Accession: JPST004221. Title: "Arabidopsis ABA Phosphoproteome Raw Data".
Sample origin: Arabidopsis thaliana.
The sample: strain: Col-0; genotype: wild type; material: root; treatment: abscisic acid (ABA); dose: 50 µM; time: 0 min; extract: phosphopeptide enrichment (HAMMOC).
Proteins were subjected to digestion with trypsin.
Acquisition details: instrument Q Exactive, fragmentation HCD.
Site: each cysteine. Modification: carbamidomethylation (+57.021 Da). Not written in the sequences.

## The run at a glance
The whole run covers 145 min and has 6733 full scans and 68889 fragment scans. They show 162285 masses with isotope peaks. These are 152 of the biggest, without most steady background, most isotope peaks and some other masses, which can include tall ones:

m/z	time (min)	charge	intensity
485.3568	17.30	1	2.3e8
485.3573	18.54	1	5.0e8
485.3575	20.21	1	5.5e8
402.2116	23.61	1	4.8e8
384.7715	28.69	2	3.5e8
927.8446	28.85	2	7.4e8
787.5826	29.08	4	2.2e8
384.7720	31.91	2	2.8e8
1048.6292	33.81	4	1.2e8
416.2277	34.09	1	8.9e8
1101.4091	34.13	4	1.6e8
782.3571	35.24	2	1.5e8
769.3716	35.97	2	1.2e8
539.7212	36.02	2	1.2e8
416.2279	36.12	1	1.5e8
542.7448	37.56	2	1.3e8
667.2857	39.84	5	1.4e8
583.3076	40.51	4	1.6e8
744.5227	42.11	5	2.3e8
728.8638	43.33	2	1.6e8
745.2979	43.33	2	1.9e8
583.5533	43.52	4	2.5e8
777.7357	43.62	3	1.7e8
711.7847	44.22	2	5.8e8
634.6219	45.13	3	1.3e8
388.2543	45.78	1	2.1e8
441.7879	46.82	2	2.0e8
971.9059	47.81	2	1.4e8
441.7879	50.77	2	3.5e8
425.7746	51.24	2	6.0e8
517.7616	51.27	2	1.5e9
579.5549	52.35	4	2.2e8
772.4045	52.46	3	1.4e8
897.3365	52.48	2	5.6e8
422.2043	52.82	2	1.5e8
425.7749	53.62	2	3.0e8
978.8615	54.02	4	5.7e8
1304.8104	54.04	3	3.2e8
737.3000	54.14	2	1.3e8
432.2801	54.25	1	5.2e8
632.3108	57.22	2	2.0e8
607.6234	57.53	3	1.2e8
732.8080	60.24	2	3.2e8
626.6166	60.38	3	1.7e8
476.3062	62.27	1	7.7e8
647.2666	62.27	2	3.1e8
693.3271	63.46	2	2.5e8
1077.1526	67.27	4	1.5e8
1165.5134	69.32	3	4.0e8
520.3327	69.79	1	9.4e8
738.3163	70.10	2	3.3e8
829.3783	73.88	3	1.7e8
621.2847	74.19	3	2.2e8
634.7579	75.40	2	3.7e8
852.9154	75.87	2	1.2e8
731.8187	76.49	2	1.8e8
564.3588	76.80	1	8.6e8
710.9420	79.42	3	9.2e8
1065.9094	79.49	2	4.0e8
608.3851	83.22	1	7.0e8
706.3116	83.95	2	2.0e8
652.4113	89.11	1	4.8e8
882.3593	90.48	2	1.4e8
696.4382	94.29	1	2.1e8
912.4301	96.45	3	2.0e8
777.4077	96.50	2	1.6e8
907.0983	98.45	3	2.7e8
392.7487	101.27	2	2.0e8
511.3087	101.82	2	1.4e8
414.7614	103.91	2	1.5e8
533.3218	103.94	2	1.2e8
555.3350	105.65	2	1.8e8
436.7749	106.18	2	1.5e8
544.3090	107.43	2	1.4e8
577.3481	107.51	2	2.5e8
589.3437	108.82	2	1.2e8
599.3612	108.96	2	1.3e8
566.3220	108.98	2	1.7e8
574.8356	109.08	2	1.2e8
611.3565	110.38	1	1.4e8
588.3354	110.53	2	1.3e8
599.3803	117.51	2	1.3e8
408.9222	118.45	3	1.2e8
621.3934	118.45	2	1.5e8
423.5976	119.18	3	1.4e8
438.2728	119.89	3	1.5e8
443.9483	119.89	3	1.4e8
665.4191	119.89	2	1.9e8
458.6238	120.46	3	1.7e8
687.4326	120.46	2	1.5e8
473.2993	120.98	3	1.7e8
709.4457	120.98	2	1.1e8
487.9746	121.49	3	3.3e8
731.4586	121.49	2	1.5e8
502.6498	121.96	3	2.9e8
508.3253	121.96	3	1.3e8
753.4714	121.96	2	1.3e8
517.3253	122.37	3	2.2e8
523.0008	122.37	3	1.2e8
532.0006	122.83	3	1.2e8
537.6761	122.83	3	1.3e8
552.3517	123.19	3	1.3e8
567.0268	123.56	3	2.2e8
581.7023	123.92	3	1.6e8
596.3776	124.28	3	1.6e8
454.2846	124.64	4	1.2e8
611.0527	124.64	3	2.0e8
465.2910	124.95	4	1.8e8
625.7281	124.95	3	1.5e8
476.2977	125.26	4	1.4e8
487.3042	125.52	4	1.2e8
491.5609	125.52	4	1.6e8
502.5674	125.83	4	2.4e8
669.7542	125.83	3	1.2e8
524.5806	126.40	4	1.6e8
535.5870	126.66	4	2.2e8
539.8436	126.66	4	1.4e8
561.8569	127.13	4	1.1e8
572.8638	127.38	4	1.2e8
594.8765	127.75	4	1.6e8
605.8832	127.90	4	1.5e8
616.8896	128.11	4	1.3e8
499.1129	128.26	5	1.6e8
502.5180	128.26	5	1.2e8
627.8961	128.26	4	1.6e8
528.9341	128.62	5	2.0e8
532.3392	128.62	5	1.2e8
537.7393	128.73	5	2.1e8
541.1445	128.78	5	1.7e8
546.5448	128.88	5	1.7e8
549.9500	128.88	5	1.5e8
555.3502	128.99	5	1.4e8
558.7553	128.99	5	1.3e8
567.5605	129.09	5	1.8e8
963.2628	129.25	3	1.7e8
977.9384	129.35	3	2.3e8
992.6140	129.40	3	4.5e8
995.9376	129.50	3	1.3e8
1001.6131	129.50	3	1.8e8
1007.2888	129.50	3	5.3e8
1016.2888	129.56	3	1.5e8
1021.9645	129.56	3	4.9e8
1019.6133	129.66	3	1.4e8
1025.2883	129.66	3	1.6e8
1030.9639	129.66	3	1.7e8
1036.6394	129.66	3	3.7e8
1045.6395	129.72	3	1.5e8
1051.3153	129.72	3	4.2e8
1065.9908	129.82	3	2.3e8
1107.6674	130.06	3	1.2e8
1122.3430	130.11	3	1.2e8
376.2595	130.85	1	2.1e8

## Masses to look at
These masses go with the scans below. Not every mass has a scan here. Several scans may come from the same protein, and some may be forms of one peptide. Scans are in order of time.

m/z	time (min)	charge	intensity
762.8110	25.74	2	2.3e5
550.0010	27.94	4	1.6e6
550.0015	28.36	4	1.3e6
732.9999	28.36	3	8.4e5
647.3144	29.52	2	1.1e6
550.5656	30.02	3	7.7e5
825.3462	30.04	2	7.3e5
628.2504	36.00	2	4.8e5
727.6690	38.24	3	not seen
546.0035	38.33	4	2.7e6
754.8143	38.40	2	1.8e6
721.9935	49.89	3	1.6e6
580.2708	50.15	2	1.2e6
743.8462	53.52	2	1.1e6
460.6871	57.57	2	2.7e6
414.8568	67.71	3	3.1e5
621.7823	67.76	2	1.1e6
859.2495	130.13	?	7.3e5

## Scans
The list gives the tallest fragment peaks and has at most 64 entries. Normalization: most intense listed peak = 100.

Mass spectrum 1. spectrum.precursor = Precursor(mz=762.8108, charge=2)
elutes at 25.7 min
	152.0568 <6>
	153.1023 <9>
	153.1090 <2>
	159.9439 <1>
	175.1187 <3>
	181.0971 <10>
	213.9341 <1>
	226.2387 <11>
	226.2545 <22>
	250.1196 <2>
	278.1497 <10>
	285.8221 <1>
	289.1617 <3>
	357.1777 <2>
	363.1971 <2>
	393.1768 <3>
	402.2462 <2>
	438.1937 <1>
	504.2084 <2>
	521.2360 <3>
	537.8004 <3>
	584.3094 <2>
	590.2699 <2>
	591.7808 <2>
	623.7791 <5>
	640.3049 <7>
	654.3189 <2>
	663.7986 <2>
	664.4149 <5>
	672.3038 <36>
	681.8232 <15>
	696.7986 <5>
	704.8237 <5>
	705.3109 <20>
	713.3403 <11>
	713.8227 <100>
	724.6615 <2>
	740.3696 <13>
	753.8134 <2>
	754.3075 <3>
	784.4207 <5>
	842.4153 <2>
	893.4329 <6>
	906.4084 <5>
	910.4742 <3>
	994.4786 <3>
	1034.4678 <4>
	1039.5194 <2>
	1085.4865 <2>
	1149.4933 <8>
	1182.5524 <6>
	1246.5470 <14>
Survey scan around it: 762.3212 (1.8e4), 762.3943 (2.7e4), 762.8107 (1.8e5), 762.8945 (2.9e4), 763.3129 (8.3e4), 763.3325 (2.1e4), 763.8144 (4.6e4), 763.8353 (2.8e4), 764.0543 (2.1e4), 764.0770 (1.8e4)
Interpreted peaks: y1 (175.1187) | b2-H3PO4 (181.0971) | b3-H3PO4 (278.1497) | y2 (289.1617) | internal ELN (357.1777) | b4-H3PO4 (393.1768) | y3 (402.2462) | internal NM(+15.99)EL (504.2084) | b5-H3PO4 (521.2360) | y10-CH4SO²⁺ (591.7808) | y10²⁺ (623.7791) | y11-CH4SO²⁺ (640.3049) | y11²⁺ (672.3038) | precursor-H3PO4²⁺ (713.8227) | y7-CH4SO (842.4153) | y7 (906.4084) | y8 (1034.4678) | y9 (1149.4933) | y10-CH4SO (1182.5524) | y10 (1246.5470)
Proposed sequence: T(+79.97)PPDQNNM(+15.99)ELNR
Match confidence: almost certain
From: AT-hook motif nuclear-localized protein 25 (AHL25, Q6DBQ1)

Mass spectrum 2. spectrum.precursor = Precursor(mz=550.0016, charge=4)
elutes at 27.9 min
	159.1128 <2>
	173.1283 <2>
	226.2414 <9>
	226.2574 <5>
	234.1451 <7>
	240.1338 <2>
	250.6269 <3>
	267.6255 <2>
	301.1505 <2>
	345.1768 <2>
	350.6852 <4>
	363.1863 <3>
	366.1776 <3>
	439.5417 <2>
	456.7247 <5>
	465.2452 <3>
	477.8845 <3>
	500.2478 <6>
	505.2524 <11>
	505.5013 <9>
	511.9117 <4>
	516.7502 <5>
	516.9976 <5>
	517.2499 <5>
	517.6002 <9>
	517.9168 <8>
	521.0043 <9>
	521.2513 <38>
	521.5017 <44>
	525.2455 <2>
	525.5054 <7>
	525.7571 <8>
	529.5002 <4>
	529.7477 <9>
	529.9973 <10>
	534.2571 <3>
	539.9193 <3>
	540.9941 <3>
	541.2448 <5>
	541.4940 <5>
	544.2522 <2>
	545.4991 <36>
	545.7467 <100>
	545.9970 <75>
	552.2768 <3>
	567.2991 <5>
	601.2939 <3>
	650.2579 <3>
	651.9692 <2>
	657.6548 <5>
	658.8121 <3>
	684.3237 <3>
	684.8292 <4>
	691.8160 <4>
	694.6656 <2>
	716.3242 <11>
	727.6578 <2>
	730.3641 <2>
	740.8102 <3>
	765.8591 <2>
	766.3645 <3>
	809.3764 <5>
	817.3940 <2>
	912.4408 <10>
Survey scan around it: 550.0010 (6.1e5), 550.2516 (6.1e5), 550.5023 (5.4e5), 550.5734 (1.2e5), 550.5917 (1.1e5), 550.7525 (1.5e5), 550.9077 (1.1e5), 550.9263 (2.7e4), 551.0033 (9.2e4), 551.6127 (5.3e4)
Interpreted peaks: y2 (234.1451) | y4²⁺ (250.6269) | y5²⁺ (301.1505) | y3-H2O (345.1768) | y6²⁺ (350.6852) | y3 (363.1863) | y11³⁺ (439.5417) | y8²⁺ (456.7247) | y12³⁺ (477.8845) | y4 (500.2478) | precursor-H3PO4⁴⁺ (525.5054) | precursor-H3PO4⁴⁺ M+1 (525.7571) | y14³⁺ (539.9193) | precursor-H2O⁴⁺ (545.4991) | precursor-NH3⁴⁺ (545.7467) | precursor-NH3⁴⁺ M+1 (545.9970) | y5 (601.2939) | b6-NH3 (650.2579) | y11²⁺ (658.8121) | y12-CH4SO²⁺ (684.3237) | y12-CH4SO²⁺ M+1 (684.8292) | y12²⁺ (716.3242) | b13-NH3²⁺ (740.8102) | y13²⁺ (765.8591) | y13²⁺ M+1 (766.3645) | y14²⁺ (809.3764) | y8 (912.4408)
Proposed sequence: QGS(+79.97)KVSVDM(+15.99)EKPDVTHESK
Match confidence: highly likely
Runners-up: QGSKVS(+79.97)VDM(+15.99)EKPDVTHESK [less likely]
From: ABC transporter A family member 7 (ABCA7, Q9STT5)

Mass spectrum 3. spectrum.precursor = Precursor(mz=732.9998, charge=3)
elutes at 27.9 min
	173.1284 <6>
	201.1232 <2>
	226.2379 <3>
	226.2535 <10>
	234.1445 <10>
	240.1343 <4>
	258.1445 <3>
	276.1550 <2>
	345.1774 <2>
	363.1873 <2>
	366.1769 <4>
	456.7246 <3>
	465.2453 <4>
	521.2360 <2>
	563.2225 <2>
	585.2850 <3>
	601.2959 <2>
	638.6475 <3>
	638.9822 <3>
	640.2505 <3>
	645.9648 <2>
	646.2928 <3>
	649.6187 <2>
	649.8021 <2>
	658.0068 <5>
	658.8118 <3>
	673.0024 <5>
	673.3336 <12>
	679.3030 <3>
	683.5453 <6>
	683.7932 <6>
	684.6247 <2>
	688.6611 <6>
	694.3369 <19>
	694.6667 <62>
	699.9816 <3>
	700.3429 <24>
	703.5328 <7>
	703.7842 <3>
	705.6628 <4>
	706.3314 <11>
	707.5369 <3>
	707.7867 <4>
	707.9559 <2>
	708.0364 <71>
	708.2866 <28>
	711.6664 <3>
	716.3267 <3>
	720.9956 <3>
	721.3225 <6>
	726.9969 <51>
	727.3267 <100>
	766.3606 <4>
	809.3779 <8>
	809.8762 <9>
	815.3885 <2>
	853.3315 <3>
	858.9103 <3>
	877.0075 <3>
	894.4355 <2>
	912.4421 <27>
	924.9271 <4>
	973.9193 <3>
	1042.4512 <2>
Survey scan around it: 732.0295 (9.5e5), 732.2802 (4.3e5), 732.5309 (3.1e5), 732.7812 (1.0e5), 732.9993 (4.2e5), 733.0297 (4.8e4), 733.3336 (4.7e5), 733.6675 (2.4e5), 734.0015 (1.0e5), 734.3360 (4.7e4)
Same neutral mass as scan 2, in a different charge state and at about the same time. Shared peaks include scan 2's y2, y3, y5, y8, y8²⁺, y11²⁺, y12²⁺ and y14²⁺.
Interpreted peaks: internal VT-CO (173.1284) | internal VT (201.1232) | y2 (234.1445) | internal EK-H2O (240.1343) | internal EK (258.1445) | y3-H2O (345.1774) | y3 (363.1873) | y8²⁺ (456.7246) | b5-NH3 (563.2225) | y5 (601.2959) | y11-H2O²⁺ (649.8021) | y11²⁺ (658.8118) | internal PDVTHE (679.3030) | precursor-H3PO4³⁺ (700.3429) | precursor-CH4SO³⁺ (711.6664) | y12²⁺ (716.3267) | precursor-H2O³⁺ (726.9969) | precursor-NH3³⁺ (727.3267) | y14²⁺ (809.3779) | y14²⁺ M+1 (809.8762) | y7 (815.3885) | y15²⁺ (858.9103) | y8-H2O (894.4355) | y8 (912.4421) | b17-NH3²⁺ (973.9193)
Proposed sequence: QGS(+79.97)KVSVDM(+15.99)EKPDVTHESK
Match confidence: almost certain
From: ABC transporter A family member 7 (ABCA7, Q9STT5)

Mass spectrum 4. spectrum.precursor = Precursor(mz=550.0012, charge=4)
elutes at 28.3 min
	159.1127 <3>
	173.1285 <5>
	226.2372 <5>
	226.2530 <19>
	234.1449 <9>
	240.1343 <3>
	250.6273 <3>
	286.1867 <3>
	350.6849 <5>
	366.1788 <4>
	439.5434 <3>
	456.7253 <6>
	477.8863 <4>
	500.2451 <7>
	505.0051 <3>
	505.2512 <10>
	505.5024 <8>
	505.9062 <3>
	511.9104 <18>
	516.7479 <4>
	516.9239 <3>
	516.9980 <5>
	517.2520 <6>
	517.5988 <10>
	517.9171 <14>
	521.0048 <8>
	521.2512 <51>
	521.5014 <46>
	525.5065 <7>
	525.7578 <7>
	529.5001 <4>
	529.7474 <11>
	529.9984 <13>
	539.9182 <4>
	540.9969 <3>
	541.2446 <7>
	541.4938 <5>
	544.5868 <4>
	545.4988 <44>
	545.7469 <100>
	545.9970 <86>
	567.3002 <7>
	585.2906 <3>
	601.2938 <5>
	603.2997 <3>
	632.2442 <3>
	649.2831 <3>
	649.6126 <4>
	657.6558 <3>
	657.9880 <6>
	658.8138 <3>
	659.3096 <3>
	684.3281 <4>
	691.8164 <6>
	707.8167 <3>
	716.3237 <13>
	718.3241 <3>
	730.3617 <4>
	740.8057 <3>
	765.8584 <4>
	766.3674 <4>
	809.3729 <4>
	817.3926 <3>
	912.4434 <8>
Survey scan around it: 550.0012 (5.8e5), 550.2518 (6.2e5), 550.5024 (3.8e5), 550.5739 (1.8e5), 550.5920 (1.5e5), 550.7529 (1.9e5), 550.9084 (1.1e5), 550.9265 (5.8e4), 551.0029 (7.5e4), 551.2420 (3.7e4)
The same precursor as scan 2 and at about the same time. Shared peaks include that scan's y8²⁺, y11²⁺, y11³⁺, y12²⁺, y12³⁺, y13²⁺, y14²⁺ and y14³⁺.
Interpreted peaks: y2 (234.1449) | y4²⁺ (250.6273) | y6²⁺ (350.6849) | y11³⁺ (439.5434) | y8²⁺ (456.7253) | y12³⁺ (477.8863) | y4 (500.2451) | precursor-H3PO4⁴⁺ (525.5065) | precursor-H3PO4⁴⁺ M+1 (525.7578) | y14³⁺ (539.9182) | precursor-H2O⁴⁺ (545.4988) | precursor-NH3⁴⁺ (545.7469) | precursor-NH3⁴⁺ M+1 (545.9970) | y10²⁺ (585.2906) | y5 (601.2938) | y11²⁺ (658.8138) | y11²⁺ M+1 (659.3096) | y12-CH4SO²⁺ (684.3281) | y12-NH3²⁺ (707.8167) | y12²⁺ (716.3237) | b13-NH3²⁺ (740.8057) | y13²⁺ (765.8584) | y14²⁺ (809.3729) | y8 (912.4434)
Proposed sequence: QGS(+79.97)KVSVDM(+15.99)EKPDVTHESK
Match confidence: more likely than not
Runners-up: QGSKVS(+79.97)VDM(+15.99)EKPDVTHESK [less likely]
From: ABC transporter A family member 7 (ABCA7, Q9STT5)

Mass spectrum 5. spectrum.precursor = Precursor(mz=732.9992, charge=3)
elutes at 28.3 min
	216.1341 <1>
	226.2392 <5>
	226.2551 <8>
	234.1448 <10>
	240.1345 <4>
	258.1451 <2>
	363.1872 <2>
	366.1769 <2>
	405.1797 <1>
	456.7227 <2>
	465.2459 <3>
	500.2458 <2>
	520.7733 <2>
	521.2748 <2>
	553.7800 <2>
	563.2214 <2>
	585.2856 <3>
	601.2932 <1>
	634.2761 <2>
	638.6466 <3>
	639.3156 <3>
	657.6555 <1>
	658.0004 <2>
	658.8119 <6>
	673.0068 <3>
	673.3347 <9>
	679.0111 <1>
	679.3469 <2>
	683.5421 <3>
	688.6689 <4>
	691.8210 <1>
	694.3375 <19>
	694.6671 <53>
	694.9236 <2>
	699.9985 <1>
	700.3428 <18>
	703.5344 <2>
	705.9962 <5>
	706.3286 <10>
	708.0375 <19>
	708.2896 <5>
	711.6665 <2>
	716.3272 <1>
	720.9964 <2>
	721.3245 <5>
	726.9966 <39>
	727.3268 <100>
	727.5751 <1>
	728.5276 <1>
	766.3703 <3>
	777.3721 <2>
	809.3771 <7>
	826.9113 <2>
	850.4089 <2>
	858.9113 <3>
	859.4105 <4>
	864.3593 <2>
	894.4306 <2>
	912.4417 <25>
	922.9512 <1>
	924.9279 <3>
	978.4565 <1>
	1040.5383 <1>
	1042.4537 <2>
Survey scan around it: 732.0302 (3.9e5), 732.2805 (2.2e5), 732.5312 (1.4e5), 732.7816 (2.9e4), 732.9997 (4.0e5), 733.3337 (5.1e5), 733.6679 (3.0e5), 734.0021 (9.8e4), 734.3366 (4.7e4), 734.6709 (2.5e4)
Same neutral mass as scan 2, at another charge and at about the same time. The peaks in common include that scan's y3, y4, y5, y8, y8²⁺, y11²⁺, y12²⁺ and y14²⁺.
Interpreted peaks: y2-H2O (216.1341) | y2 (234.1448) | internal EK-H2O (240.1345) | internal EK (258.1451) | y3 (363.1872) | internal M(+15.99)EK (405.1797) | y8²⁺ (456.7227) | y4 (500.2458) | y9²⁺ (520.7733) | y9²⁺ M+1 (521.2748) | b5-NH3 (563.2214) | y10²⁺ (585.2856) | y5 (601.2932) | b11-H2O²⁺ (634.2761) | y11²⁺ (658.8119) | precursor-H3PO4³⁺ (700.3428) | precursor-CH4SO³⁺ (711.6665) | y12²⁺ (716.3272) | precursor-H2O³⁺ (726.9966) | precursor-NH3³⁺ (727.3268) | y14-CH4SO²⁺ (777.3721) | y14²⁺ (809.3771) | y15-CH4SO²⁺ (826.9113) | y15²⁺ (858.9113) | y15²⁺ M+1 (859.4105) | b8-NH3 (864.3593) | y8-H2O (894.4306) | y8 (912.4417) | y16²⁺ (922.9512) | y9 (1040.5383)
Proposed sequence: QGS(+79.97)KVSVDM(+15.99)EKPDVTHESK
Match confidence: almost certain
From: ABC transporter A family member 7 (ABCA7, Q9STT5)

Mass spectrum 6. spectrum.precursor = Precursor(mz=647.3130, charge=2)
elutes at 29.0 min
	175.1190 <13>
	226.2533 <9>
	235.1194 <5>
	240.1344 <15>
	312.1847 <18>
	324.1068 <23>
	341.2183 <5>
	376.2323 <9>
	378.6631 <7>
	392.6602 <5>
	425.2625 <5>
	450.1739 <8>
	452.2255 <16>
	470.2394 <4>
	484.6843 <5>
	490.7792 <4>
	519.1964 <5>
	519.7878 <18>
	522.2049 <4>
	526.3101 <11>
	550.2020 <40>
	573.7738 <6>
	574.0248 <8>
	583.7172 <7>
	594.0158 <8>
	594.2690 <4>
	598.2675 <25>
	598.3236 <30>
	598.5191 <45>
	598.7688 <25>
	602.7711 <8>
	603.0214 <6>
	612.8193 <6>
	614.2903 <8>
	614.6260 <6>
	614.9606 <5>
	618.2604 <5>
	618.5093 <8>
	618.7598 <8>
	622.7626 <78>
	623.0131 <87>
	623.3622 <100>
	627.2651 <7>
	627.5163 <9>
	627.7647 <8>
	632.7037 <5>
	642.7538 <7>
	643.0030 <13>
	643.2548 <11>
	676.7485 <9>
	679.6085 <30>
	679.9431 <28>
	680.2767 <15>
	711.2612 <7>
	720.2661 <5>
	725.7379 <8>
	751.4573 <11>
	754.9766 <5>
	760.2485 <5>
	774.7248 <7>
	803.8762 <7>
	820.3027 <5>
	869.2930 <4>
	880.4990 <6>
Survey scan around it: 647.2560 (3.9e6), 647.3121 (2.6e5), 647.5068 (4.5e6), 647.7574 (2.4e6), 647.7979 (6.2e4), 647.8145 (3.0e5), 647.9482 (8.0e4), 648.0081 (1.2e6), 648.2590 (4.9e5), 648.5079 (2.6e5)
Interpreted peaks: y3 (341.2183) | y9-H3PO4²⁺ (490.7792) | precursor-H3PO4²⁺ (598.3236)
Proposed sequence: SQSEAT(+79.97)LRPPK
Match confidence: less likely
Runners-up: SQS(+79.97)EATLRPPK [less likely]; S(+79.97)QSEATLRPPK [less likely]
From: Putative aluminum-activated malate transporter 3 (ALMT3, Q9LPQ8), if the peptide is right

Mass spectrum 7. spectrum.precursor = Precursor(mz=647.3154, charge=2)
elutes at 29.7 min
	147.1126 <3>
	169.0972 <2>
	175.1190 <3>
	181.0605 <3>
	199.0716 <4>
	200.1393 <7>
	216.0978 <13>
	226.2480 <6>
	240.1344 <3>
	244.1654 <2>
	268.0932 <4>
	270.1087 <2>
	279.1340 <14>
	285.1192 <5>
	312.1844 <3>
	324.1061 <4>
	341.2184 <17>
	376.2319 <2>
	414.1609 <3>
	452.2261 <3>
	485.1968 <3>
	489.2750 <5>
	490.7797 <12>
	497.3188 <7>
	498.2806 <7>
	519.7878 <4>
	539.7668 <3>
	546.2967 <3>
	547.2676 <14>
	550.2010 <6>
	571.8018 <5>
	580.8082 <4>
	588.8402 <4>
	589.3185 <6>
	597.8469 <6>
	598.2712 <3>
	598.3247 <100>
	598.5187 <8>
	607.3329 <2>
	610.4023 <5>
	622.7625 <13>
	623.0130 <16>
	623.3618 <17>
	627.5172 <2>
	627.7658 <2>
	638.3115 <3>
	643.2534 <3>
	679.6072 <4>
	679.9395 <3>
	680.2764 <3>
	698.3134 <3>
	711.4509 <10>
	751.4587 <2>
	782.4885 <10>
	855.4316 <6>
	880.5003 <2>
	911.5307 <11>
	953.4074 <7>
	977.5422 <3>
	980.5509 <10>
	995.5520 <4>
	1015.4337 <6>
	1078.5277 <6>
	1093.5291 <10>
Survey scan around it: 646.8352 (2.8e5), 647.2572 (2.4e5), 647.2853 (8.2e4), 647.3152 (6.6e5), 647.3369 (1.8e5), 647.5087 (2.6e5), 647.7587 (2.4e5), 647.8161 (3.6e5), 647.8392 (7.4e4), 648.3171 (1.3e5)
Interpreted peaks: y1 (147.1126) | b2-NH3 (199.0716) | b2 (216.0978) | y2 (244.1654) | b3-H3PO4 (285.1192) | y3 (341.2184) | b4-H3PO4 (414.1609) | b5-H3PO4 (485.1968) | y9-H3PO4²⁺ (490.7797) | y4 (497.3188) | y9²⁺ (539.7668) | precursor-H3PO4²⁺ (598.3247) | y5 (610.4023) | precursor-H2O²⁺ (638.3115) | y6 (711.4509) | y7 (782.4885) | b8-H3PO4 (855.4316) | y8 (911.5307) | b8 (953.4074) | y9-H3PO4 (980.5509) | y9 (1078.5277)
Proposed sequence: SQS(+79.97)EATLRPPK
Match confidence: almost certain
From: Putative aluminum-activated malate transporter 3 (ALMT3, Q9LPQ8)

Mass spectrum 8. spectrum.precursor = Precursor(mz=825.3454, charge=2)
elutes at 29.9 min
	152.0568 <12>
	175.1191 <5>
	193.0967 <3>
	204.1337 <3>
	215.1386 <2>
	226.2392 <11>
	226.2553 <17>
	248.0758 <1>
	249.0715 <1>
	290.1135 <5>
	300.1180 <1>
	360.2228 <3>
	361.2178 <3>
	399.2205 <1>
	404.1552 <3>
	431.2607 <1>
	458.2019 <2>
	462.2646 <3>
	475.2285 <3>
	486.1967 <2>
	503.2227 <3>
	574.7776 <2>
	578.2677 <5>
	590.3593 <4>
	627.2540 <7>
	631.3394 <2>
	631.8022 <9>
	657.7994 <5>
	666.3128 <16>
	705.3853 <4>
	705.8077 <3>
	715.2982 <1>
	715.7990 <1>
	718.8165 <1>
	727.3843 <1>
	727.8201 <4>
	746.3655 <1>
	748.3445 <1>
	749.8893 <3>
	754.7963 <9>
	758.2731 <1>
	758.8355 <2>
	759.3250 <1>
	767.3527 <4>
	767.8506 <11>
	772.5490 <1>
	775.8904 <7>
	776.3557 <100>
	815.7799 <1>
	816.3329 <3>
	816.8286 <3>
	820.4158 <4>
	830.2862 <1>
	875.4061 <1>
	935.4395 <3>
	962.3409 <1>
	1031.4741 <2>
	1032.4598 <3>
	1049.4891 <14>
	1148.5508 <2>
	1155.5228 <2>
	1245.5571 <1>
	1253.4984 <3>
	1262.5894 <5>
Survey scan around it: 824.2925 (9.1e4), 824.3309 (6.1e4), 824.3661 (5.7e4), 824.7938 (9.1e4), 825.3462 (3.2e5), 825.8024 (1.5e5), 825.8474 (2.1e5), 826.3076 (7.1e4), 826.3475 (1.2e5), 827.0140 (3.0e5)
Interpreted peaks: y1 (175.1191) | a2 (193.0967) | b3-H3PO4 (290.1135) | y3 (361.2178) | b4-H3PO4 (404.1552) | y4 (462.2646) | b5-H3PO4 (503.2227) | y10²⁺ (574.7776) | y5 (590.3593) | y11²⁺ (631.8022) | y12-H3PO4²⁺ (666.3128) | y6 (705.3853) | y12²⁺ (715.2982) | y12²⁺ M+1 (715.7990) | precursor-H3PO4²⁺ (776.3557) | precursor-H2O²⁺ (816.3329) | precursor-NH3²⁺ (816.8286) | y7 (820.4158) | y8 (935.4395) | b9-H3PO4 (962.3409) | y9-H2O (1031.4741) | y9-NH3 (1032.4598) | y9 (1049.4891) | y10 (1148.5508) | y11-NH3 (1245.5571) | y11 (1262.5894)
Proposed sequence: GYS(+79.97)NVNDDDKTSVR
Match confidence: almost certain
From: Putative aluminum-activated malate transporter 3 (ALMT3, Q9LPQ8)

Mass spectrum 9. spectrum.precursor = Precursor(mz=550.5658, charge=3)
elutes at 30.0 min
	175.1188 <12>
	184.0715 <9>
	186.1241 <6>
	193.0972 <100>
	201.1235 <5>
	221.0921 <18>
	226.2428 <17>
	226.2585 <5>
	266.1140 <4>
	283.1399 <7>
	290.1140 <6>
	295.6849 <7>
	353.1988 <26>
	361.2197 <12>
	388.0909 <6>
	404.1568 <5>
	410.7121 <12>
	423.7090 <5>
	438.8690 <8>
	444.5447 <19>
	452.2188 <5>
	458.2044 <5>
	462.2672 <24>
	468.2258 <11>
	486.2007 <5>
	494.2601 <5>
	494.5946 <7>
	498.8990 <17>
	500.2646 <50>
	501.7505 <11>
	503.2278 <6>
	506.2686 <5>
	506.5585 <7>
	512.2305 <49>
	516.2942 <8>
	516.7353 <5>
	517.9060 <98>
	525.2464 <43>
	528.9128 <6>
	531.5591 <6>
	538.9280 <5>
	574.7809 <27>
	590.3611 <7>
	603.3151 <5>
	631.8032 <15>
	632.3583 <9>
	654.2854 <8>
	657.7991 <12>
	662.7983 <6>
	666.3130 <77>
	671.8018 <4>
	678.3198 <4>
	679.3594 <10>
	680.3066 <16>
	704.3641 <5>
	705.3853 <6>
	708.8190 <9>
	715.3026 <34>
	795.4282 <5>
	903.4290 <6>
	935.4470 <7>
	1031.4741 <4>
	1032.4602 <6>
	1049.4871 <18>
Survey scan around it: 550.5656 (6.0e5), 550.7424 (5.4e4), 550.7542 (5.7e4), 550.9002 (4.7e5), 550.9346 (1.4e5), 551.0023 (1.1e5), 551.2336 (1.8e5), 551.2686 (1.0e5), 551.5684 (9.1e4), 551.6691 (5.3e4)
Same neutral mass as scan 8, in a different charge state and at about the same time. Shared peaks include that scan's y4, y5, y6, y8, y9, y10²⁺, y11²⁺ and y12²⁺.
Interpreted peaks: y1 (175.1188) | a2 (193.0972) | b2 (221.0921) | b3-H3PO4 (290.1140) | y5²⁺ (295.6849) | y6²⁺ (353.1988) | y3 (361.2197) | b3 (388.0909) | b4-H3PO4 (404.1568) | y7²⁺ (410.7121) | y4 (462.2672) | y8²⁺ (468.2258) | b5-H3PO4 (503.2278) | y9-NH3²⁺ (516.7353) | precursor-H3PO4³⁺ (517.9060) | y9²⁺ (525.2464) | y13³⁺ (531.5591) | y10²⁺ (574.7809) | y5 (590.3611) | y11²⁺ (631.8032) | y12-H3PO4²⁺ (666.3130) | y6 (705.3853) | y12²⁺ (715.3026) | y8 (935.4470) | y9-H2O (1031.4741) | y9-NH3 (1032.4602) | y9 (1049.4871)
Proposed sequence: GYS(+79.97)NVNDDDKTSVR
Match confidence: almost certain
From: Putative aluminum-activated malate transporter 3 (ALMT3, Q9LPQ8)

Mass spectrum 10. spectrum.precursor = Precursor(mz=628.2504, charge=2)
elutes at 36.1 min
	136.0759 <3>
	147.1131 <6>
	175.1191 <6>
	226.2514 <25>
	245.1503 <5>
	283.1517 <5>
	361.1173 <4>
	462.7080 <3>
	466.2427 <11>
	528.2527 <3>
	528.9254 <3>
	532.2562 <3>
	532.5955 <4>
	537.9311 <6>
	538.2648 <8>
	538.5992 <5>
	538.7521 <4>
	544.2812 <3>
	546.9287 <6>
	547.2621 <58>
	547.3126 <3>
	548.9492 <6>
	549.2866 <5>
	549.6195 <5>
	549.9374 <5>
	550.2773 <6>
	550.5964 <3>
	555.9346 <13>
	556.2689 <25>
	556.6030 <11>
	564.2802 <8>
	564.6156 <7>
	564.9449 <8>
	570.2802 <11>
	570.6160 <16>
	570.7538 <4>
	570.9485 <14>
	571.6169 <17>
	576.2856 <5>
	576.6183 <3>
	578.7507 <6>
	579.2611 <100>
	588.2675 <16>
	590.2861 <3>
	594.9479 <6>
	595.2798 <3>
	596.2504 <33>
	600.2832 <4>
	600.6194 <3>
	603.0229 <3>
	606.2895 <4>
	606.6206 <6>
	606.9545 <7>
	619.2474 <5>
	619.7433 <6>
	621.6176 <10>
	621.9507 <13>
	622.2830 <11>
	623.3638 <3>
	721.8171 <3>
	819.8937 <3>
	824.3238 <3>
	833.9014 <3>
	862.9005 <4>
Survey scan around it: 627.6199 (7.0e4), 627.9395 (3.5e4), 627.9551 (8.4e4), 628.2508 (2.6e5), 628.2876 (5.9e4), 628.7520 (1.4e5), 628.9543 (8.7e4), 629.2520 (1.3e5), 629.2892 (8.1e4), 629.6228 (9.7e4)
Interpreted peaks: y1 (175.1191) | b3-H3PO4 (283.1517) | y4 (466.2427) | precursor-H3PO4²⁺ (579.2611) | precursor-CH4SO²⁺ (596.2504) | precursor-H2O²⁺ (619.2474) | precursor-NH3²⁺ (619.7433)
Proposed sequence: RGS(+79.97)M(+15.99)FDGSFR
Match confidence: about even
From: Putative aluminum-activated malate transporter 3 (ALMT3, Q9LPQ8), if the peptide is right

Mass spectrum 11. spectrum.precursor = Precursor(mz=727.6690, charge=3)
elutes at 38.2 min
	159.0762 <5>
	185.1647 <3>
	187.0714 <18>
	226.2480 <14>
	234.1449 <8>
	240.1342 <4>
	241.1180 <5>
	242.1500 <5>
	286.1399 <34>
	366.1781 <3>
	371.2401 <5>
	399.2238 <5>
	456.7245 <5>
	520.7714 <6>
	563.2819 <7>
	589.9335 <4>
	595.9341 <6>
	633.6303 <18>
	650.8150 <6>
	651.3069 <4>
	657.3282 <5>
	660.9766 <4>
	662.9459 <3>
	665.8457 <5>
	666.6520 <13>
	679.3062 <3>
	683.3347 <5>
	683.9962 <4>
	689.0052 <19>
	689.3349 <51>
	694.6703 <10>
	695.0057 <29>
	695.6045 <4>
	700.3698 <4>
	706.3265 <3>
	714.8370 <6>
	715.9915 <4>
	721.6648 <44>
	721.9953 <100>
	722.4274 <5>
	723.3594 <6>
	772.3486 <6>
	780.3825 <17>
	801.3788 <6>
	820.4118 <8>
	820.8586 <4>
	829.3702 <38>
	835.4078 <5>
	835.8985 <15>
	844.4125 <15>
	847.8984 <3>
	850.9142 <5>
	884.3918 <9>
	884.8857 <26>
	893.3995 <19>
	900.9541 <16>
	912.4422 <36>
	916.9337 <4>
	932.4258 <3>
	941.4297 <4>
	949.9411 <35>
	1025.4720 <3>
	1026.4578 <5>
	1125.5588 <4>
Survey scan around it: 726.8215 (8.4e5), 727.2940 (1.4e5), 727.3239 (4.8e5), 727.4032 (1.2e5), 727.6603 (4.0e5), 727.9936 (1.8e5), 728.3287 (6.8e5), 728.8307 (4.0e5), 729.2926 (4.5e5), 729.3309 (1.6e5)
Relative to scan 5, this peptide measures about 15.99 Da lighter. Shared peaks include scan 5's y2, y8, y8²⁺ and y9²⁺. Moved by the same mass, divided by the ion's charge: scan 5's y11²⁺ to 650.8150, y14²⁺ to 801.3788, y15²⁺ to 850.9142.
Interpreted peaks: y2 (234.1449) | y8²⁺ (456.7245) | y9²⁺ (520.7714) | y11²⁺ (650.8150) | internal PDVTHE (679.3062) | y6-NH3 (683.3347) | precursor-H3PO4³⁺ (695.0057) | y6 (700.3698) | precursor-H2O³⁺ (721.6648) | precursor-NH3³⁺ (721.9953) | y14²⁺ (801.3788) | y15²⁺ (850.9142) | y8 (912.4422)
Proposed sequence: QGS(+79.97)KVSVDMEKPDVTHESK
Match confidence: highly likely
From: ABC transporter A family member 7 (ABCA7, Q9STT5)

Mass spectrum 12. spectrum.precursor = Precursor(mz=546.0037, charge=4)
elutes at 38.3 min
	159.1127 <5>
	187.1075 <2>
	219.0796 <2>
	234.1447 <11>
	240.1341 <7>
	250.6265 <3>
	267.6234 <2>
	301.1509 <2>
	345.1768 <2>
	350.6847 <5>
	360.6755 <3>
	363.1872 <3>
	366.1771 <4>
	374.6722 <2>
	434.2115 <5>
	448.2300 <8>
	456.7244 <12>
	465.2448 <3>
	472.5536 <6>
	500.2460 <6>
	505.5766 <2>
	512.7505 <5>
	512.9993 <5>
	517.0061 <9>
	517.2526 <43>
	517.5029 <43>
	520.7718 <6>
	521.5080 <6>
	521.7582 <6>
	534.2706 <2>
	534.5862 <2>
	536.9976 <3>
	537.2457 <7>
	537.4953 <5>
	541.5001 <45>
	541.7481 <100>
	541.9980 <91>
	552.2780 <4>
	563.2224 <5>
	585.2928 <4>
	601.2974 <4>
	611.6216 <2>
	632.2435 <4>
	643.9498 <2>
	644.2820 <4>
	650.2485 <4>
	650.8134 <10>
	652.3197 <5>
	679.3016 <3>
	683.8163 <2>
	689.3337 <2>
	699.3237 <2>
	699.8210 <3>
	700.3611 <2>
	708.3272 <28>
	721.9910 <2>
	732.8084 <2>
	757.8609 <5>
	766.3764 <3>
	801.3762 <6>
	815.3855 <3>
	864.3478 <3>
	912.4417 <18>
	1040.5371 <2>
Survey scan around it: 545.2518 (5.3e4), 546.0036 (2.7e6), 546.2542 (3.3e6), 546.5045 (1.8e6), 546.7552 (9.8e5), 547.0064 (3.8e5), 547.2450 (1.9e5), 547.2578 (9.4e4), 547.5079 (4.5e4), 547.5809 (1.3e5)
Same neutral mass as scan 11, at another charge and at about the same time. Shared peaks include that scan's y2, y6, y8, y8²⁺, y9²⁺, y11²⁺ and y14²⁺.
Interpreted peaks: internal VS-CO (159.1127) | internal VS (187.1075) | y2 (234.1447) | y4²⁺ (250.6265) | y5²⁺ (301.1509) | y3-H2O (345.1768) | y6²⁺ (350.6847) | y3 (363.1872) | b7-H2O²⁺ (374.6722) | y11³⁺ (434.2115) | y8²⁺ (456.7244) | y12³⁺ (472.5536) | y4 (500.2460) | y13³⁺ (505.5766) | y9²⁺ (520.7718) | precursor-H3PO4⁴⁺ (521.5080) | precursor-H3PO4⁴⁺ M+1 (521.7582) | y14³⁺ (534.5862) | precursor-H2O⁴⁺ (541.5001) | precursor-NH3⁴⁺ (541.7481) | precursor-NH3⁴⁺ M+1 (541.9980) | b5-NH3 (563.2224) | y10²⁺ (585.2928) | y5 (601.2974) | b6-NH3 (650.2485) | y11²⁺ (650.8134) | internal PDVTHE (679.3016) | y12-H2O²⁺ (699.3237) | y12-H2O²⁺ M+1 (699.8210) | y6 (700.3611) | y12²⁺ (708.3272) | b13-NH3²⁺ (732.8084) | y13²⁺ (757.8609) | y14²⁺ (801.3762) | y7 (815.3855) | b8-NH3 (864.3478) | y8 (912.4417) | y9 (1040.5371)
Proposed sequence: QGS(+79.97)KVSVDMEKPDVTHESK
Match confidence: almost certain
From: ABC transporter A family member 7 (ABCA7, Q9STT5)

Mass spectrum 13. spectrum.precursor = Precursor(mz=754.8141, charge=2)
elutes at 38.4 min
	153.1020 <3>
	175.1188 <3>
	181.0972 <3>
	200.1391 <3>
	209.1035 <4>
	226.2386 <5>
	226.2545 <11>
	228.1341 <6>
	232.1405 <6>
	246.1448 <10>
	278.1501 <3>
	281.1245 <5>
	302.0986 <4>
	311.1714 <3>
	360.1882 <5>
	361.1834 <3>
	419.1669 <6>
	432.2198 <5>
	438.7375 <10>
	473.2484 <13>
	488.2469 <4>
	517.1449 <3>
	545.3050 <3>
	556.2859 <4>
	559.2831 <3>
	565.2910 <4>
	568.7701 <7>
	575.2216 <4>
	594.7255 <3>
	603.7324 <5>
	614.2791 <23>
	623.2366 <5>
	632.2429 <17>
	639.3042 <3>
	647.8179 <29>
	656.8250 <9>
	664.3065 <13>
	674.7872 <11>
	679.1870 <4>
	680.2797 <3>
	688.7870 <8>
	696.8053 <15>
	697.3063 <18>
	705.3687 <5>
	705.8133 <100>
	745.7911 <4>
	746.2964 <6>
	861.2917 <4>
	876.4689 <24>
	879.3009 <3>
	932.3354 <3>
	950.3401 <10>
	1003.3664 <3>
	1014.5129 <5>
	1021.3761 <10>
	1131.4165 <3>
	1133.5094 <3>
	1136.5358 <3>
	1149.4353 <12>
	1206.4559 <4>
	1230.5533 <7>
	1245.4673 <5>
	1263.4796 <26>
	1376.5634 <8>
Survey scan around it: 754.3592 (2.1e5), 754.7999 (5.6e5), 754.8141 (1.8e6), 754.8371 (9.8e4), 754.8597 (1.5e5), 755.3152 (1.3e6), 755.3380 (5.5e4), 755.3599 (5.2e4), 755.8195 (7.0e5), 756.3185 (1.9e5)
Against scan 1, the neutral mass is about 15.99 Da lighter. Shared peaks include that scan's y1. Shifted by that mass, divided by the ion's charge: scan 1's y9 to 1133.5094, y10 to 1230.5533, y11²⁺ to 664.3065.
Interpreted peaks: y1 (175.1188) | b2-H3PO4 (181.0972) | b3-H3PO4 (278.1501) | y11²⁺ (664.3065) | precursor-H3PO4²⁺ (705.8133) | precursor-NH3²⁺ (746.2964) | y9 (1133.5094) | y10 (1230.5533)
Proposed sequence: T(+79.97)PPDQNNMELNR
Match confidence: highly likely
From: AT-hook motif nuclear-localized protein 25 (AHL25, Q6DBQ1)

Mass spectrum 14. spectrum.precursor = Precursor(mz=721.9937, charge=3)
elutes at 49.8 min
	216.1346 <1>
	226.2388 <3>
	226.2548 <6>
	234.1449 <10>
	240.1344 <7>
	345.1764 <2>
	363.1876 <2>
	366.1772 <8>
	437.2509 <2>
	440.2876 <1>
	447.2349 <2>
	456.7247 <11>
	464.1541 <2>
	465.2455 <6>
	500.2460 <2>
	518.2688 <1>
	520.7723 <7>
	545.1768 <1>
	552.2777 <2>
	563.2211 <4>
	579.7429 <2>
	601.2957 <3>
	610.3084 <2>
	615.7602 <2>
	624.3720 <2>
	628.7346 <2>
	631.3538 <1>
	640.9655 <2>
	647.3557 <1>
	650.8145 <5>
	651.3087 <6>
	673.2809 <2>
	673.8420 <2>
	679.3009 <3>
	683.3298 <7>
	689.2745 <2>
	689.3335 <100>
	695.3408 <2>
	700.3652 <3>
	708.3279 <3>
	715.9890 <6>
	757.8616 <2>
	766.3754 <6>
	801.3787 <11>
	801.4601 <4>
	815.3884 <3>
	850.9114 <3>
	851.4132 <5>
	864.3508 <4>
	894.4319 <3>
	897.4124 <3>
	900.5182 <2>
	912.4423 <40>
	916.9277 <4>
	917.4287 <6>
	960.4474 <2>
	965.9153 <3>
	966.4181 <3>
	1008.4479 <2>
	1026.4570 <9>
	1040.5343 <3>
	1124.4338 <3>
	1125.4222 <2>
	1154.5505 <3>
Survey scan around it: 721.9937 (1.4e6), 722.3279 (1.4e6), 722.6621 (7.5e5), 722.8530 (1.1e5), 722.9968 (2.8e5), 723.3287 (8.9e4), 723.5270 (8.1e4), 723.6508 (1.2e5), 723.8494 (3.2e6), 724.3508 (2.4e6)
Compared with scan 11, this peptide measures about 17.03 Da lighter. Shared peaks include that scan's y2, y6, y8, y8²⁺, y9²⁺, y11²⁺, y14²⁺ and y15²⁺.
Interpreted peaks: y2-H2O (216.1346) | y2 (234.1449) | y3-H2O (345.1764) | y3 (363.1876) | b4-H3PO4 (366.1772) | y8²⁺ (456.7247) | b4 (464.1541) | b5-H3PO4 (465.2455) | y4 (500.2460) | y9²⁺ (520.7723) | b6-H3PO4 (552.2777) | b5 (563.2211) | y5 (601.2957) | y16³⁺ (610.3084) | y11²⁺ (650.8145) | internal PDVTHE (679.3009) | y6-NH3 (683.3298) | precursor-H3PO4³⁺ (689.3335) | y6 (700.3652) | y12²⁺ (708.3279) | precursor-H2O³⁺ (715.9890) | y13²⁺ (757.8616) | b8-H3PO4 (766.3754) | y14²⁺ (801.3787) | y7 (815.3884) | y15²⁺ (850.9114) | y15²⁺ M+1 (851.4132) | b8 (864.3508) | y8-H2O (894.4319) | b9-H3PO4 (897.4124) | y8 (912.4423) | b17-H3PO4²⁺ (916.9277) | b17-H3PO4²⁺ M+1 (917.4287) | b18-H3PO4²⁺ (960.4474) | b17²⁺ (965.9153) | b17²⁺ M+1 (966.4181) | b10-H3PO4 (1026.4570) | y9 (1040.5343) | b10 (1124.4338) | b11-H3PO4 (1154.5505)
Proposed sequence: (-17.03)-QGS(+79.97)KVSVDMEKPDVTHESK
Match confidence: almost certain
From: ABC transporter A family member 7 (ABCA7, Q9STT5)

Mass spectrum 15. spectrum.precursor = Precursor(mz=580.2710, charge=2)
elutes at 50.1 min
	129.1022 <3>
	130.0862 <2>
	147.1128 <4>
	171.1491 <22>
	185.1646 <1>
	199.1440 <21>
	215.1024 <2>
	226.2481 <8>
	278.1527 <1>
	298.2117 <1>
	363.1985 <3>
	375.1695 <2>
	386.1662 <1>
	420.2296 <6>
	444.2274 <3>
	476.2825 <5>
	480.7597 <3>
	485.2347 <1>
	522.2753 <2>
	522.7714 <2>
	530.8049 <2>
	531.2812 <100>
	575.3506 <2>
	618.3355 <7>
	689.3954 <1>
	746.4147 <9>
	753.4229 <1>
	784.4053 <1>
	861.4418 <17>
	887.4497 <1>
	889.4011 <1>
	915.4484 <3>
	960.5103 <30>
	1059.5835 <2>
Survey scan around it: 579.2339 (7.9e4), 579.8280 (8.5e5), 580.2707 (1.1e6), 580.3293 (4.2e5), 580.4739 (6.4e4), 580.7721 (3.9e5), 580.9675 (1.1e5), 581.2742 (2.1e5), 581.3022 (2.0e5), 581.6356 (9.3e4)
Interpreted peaks: y1-H2O (129.1022) | y1-NH3 (130.0862) | y1 (147.1128) | y2 (278.1527) | y4-H3PO4 (444.2274) | precursor-H3PO4²⁺ (531.2812) | b5 (618.3355) | b7-H3PO4 (784.4053) | b8-H3PO4 (915.4484)
Proposed sequence: RFNLSPS(+79.97)MK
Match confidence: highly likely
From: MND1-interacting protein 1 (MIP1, Q8RX22)
Likely interfering peptide: VVVDGNVITSR (2+), giving b2 (199.1440) | b3 (298.2117) | y3 (363.1985) | y4 (476.2825) | y5 (575.3506) | y6 (689.3954) | y7 (746.4147) | y8 (861.4418) | y9 (960.5103) | y10 (1059.5835)

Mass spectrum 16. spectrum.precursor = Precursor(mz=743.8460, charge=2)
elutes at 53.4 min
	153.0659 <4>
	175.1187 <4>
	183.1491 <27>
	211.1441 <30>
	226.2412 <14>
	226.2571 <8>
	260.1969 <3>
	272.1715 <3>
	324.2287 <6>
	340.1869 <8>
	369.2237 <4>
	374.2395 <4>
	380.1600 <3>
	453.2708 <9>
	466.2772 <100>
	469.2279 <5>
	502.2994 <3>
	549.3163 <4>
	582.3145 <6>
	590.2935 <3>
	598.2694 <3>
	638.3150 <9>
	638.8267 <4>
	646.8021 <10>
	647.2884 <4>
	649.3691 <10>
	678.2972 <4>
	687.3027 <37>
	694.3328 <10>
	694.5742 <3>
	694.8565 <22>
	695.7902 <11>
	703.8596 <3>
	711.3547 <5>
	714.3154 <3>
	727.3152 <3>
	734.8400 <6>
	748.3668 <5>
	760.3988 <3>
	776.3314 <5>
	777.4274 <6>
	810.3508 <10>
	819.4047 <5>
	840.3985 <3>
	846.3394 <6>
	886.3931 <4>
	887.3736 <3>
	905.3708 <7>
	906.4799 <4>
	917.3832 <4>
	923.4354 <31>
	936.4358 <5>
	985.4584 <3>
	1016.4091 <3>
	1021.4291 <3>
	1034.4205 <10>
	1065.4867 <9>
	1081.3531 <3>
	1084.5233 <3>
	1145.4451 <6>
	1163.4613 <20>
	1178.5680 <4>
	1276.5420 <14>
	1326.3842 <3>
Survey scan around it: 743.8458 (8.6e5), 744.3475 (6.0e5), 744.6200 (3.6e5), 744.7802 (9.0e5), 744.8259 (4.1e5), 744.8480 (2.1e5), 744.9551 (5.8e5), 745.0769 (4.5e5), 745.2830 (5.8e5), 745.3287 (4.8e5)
Interpreted peaks: y1 (175.1187) | a2 (183.1491) | b2 (211.1441) | y2 (272.1715) | b3 (324.2287) | internal PIE (340.1869) | y3 (369.2237) | y6-NH3²⁺ (380.1600) | b4 (453.2708) | y4 (466.2772) | internal PIEE (469.2279) | y5-H3PO4 (549.3163) | b5 (582.3145) | internal PIEEE (598.2694) | y11-H3PO4²⁺ (638.3150) | y5 (647.2884) | y11-H2O²⁺ (678.2972) | y11²⁺ (687.3027) | precursor-H3PO4²⁺ (694.8565) | b6 (711.3547) | internal PIEEEE (727.3152) | precursor-H2O²⁺ (734.8400) | y6 (776.3314) | b7 (840.3985) | y7-H2O (887.3736) | y7 (905.3708) | b8-H3PO4 (923.4354) | y8-H3PO4 (936.4358) | y8-H2O (1016.4091) | y8 (1034.4205) | y9-H3PO4 (1065.4867) | y9-H2O (1145.4451) | y9 (1163.4613) | y10-H3PO4 (1178.5680) | y10 (1276.5420)
Proposed sequence: LPIEEEET(+79.97)PPPR
Match confidence: almost certain
From: AT-hook motif nuclear-localized protein 25 (AHL25, Q6DBQ1)

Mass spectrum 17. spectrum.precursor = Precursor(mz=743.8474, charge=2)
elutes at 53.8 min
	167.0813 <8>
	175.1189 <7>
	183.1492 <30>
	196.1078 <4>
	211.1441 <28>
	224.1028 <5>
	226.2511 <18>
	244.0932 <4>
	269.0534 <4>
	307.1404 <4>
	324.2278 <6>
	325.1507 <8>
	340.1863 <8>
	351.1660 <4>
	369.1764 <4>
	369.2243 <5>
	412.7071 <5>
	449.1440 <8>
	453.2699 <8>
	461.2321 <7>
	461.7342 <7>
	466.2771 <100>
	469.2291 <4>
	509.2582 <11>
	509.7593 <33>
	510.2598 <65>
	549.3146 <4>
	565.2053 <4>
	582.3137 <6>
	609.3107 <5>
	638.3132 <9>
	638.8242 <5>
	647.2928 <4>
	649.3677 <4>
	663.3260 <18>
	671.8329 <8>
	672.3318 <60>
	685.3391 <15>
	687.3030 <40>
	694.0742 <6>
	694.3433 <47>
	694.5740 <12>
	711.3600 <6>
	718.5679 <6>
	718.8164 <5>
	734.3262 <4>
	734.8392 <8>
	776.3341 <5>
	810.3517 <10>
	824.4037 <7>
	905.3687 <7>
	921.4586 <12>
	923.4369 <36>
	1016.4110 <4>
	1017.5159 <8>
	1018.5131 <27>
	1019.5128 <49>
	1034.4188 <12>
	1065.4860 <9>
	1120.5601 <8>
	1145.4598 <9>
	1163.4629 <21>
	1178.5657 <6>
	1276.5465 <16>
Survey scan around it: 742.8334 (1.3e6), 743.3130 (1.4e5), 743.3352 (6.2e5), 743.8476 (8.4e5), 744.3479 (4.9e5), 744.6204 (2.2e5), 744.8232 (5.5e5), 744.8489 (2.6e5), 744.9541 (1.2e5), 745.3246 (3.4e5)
The same precursor as scan 16 and at about the same time. Recurring here: scan 16's y4, y5, y6, y7, y8, y9, y10 and y11²⁺.
Interpreted peaks: y1 (175.1189) | a2 (183.1492) | b2 (211.1441) | b3 (324.2278) | internal PIE (340.1863) | y3 (369.2243) | b4 (453.2699) | y4 (466.2771) | internal PIEE (469.2291) | y5-H3PO4 (549.3146) | b5 (582.3137) | y11-H3PO4²⁺ (638.3132) | y5 (647.2928) | y11²⁺ (687.3030) | b6 (711.3600) | precursor-H2O²⁺ (734.8392) | y6 (776.3341) | y7 (905.3687) | b8-H3PO4 (923.4369) | y8-H2O (1016.4110) | y8 (1034.4188) | y9-H3PO4 (1065.4860) | y9-H2O (1145.4598) | y9 (1163.4629) | y10-H3PO4 (1178.5657) | y10 (1276.5465)
Proposed sequence: LPIEEEET(+79.97)PPPR
Match confidence: almost certain
From: AT-hook motif nuclear-localized protein 25 (AHL25, Q6DBQ1)

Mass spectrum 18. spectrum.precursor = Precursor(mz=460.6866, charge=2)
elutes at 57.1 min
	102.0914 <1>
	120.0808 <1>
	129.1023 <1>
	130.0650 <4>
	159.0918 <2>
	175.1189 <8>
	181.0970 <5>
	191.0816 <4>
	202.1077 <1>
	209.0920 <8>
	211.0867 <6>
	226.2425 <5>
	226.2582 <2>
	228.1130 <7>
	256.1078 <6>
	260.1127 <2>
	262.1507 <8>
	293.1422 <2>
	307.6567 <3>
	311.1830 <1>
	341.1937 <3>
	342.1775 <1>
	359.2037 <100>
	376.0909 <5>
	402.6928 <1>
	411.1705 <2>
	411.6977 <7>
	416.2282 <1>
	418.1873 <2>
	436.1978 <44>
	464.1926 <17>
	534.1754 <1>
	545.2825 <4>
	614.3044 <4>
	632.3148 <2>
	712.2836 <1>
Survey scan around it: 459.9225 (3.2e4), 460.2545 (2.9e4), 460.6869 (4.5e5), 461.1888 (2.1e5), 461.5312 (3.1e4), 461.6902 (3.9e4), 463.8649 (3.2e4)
Interpreted peaks: imm(W) (159.0918) | y1 (175.1189) | a2 (181.0970) | b2-H2O (191.0816) | b2 (209.0920) | y2 (262.1507) | y5-H3PO4²⁺ (307.6567) | y3-H2O (341.1937) | y3-NH3 (342.1775) | y3 (359.2037) | b3 (376.0909) | precursor-H3PO4²⁺ (411.6977) | b4-H3PO4 (464.1926) | y4 (545.2825) | y5-H3PO4 (614.3044) | y5 (712.2836)
Proposed sequence: (-17.03)-QPS(+79.97)WPSR
Match confidence: almost certain
From: Putative aluminum-activated malate transporter 3 (ALMT3, Q9LPQ8) (or a close relative)

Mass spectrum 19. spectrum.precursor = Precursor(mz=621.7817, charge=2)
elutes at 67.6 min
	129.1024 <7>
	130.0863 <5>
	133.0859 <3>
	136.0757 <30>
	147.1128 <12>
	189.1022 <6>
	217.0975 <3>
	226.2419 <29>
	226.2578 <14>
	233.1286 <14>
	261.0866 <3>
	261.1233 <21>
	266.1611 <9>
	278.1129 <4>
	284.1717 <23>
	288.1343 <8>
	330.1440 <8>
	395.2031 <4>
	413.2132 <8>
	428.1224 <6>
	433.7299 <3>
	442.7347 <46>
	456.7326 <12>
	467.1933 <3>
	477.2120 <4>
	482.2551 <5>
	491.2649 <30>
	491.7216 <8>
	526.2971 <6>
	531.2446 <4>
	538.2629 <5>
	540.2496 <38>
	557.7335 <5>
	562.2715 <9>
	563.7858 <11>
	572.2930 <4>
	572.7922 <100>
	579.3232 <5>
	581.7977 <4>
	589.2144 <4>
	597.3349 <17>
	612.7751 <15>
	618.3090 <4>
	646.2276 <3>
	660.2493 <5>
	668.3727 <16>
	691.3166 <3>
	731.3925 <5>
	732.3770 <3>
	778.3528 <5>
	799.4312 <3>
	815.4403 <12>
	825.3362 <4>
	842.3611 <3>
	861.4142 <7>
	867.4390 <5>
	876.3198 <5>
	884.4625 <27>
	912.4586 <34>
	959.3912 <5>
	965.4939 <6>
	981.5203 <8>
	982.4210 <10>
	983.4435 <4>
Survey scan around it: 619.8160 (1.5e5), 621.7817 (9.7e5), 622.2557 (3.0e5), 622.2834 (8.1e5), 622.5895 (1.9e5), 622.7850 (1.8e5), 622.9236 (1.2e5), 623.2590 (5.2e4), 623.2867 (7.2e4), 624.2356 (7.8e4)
Interpreted peaks: y1-H2O (129.1024) | y1-NH3 (130.0863) | imm(Y) (136.0757) | y1 (147.1128) | a2 (233.1286) | b2 (261.1233) | y2-H2O (266.1611) | y2 (284.1717) | b3-H3PO4 (330.1440) | y3-H2O (395.2031) | y3 (413.2132) | b3 (428.1224) | y8-H3PO4²⁺ (442.7347) | b4-H3PO4 (477.2120) | y9-H3PO4²⁺ (491.2649) | y8²⁺ (491.7216) | y4 (526.2971) | y9-H2O²⁺ (531.2446) | y9²⁺ (540.2496) | precursor-H3PO4²⁺ (572.7922) | y5-H2O (579.3232) | y5 (597.3349) | precursor-H2O²⁺ (612.7751) | b5 (646.2276) | y6 (668.3727) | b7-H3PO4 (732.3770) | y7 (815.4403) | b8-H3PO4 (861.4142) | y8-H3PO4 (884.4625) | b8 (959.3912) | y9-H3PO4 (981.5203)
Proposed sequence: YPS(+79.97)FAALEHK
Match confidence: almost certain
From: Probable cyclic nucleotide-gated ion channel 20, chloroplastic (CNGC20, Q9LD37)

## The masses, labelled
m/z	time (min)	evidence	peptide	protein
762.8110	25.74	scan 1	T(+79.97)PPDQNNM(+15.99)ELNR	AHL25
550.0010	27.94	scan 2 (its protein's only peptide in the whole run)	QGS(+79.97)KVSVDM(+15.99)EKPDVTHESK (site uncertain)	ABCA7 (rests on one peptide)
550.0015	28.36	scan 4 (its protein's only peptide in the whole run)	QGS(+79.97)KVSVDM(+15.99)EKPDVTHESK (site uncertain)	ABCA7 (rests on one peptide)
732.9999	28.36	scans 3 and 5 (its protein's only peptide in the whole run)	QGS(+79.97)KVSVDM(+15.99)EKPDVTHESK	ABCA7 (rests on one peptide)
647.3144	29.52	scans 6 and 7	SQS(+79.97)EATLRPPK	ALMT3
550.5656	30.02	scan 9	GYS(+79.97)NVNDDDKTSVR	ALMT3
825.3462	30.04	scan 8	GYS(+79.97)NVNDDDKTSVR	ALMT3
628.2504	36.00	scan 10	RGS(+79.97)M(+15.99)FDGSFR (only a guess)	ALMT3, if the peptide is right
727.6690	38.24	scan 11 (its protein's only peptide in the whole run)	QGS(+79.97)KVSVDMEKPDVTHESK	ABCA7 (rests on one peptide)
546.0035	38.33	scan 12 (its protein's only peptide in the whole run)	QGS(+79.97)KVSVDMEKPDVTHESK	ABCA7 (rests on one peptide)
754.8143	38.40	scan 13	T(+79.97)PPDQNNMELNR	AHL25
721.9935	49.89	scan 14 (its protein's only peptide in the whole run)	(-17.03)-QGS(+79.97)KVSVDMEKPDVTHESK	ABCA7 (rests on one peptide)
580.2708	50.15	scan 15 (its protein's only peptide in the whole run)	RFNLSPS(+79.97)MK	MIP1 (rests on one peptide)
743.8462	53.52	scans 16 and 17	LPIEEEET(+79.97)PPPR	AHL25
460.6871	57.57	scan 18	(-17.03)-QPS(+79.97)WPSR	ALMT3 (or a close relative)
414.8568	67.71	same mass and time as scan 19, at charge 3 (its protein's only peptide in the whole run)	YPS(+79.97)FAALEHK	CNGC20 (rests on one peptide)
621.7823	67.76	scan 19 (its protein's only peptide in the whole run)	YPS(+79.97)FAALEHK	CNGC20 (rests on one peptide)
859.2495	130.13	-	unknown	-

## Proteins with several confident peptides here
- Scans 1, 13, 16 and 17: 2 peptides of AT-hook motif nuclear-localized protein 25 (AHL25, Q6DBQ1). These scans cover residues 23-34 and 212-223 of its 299 residues.
- Scans 7, 8, 9 and 18: 3 peptides of Putative aluminum-activated malate transporter 3 (ALMT3, Q9LPQ8). These scans cover residues 43-56, 472-482 and 511-517 of its 581 residues. 1 of the peptides could also come from a close relative. Scans 6 and 10 may belong here too.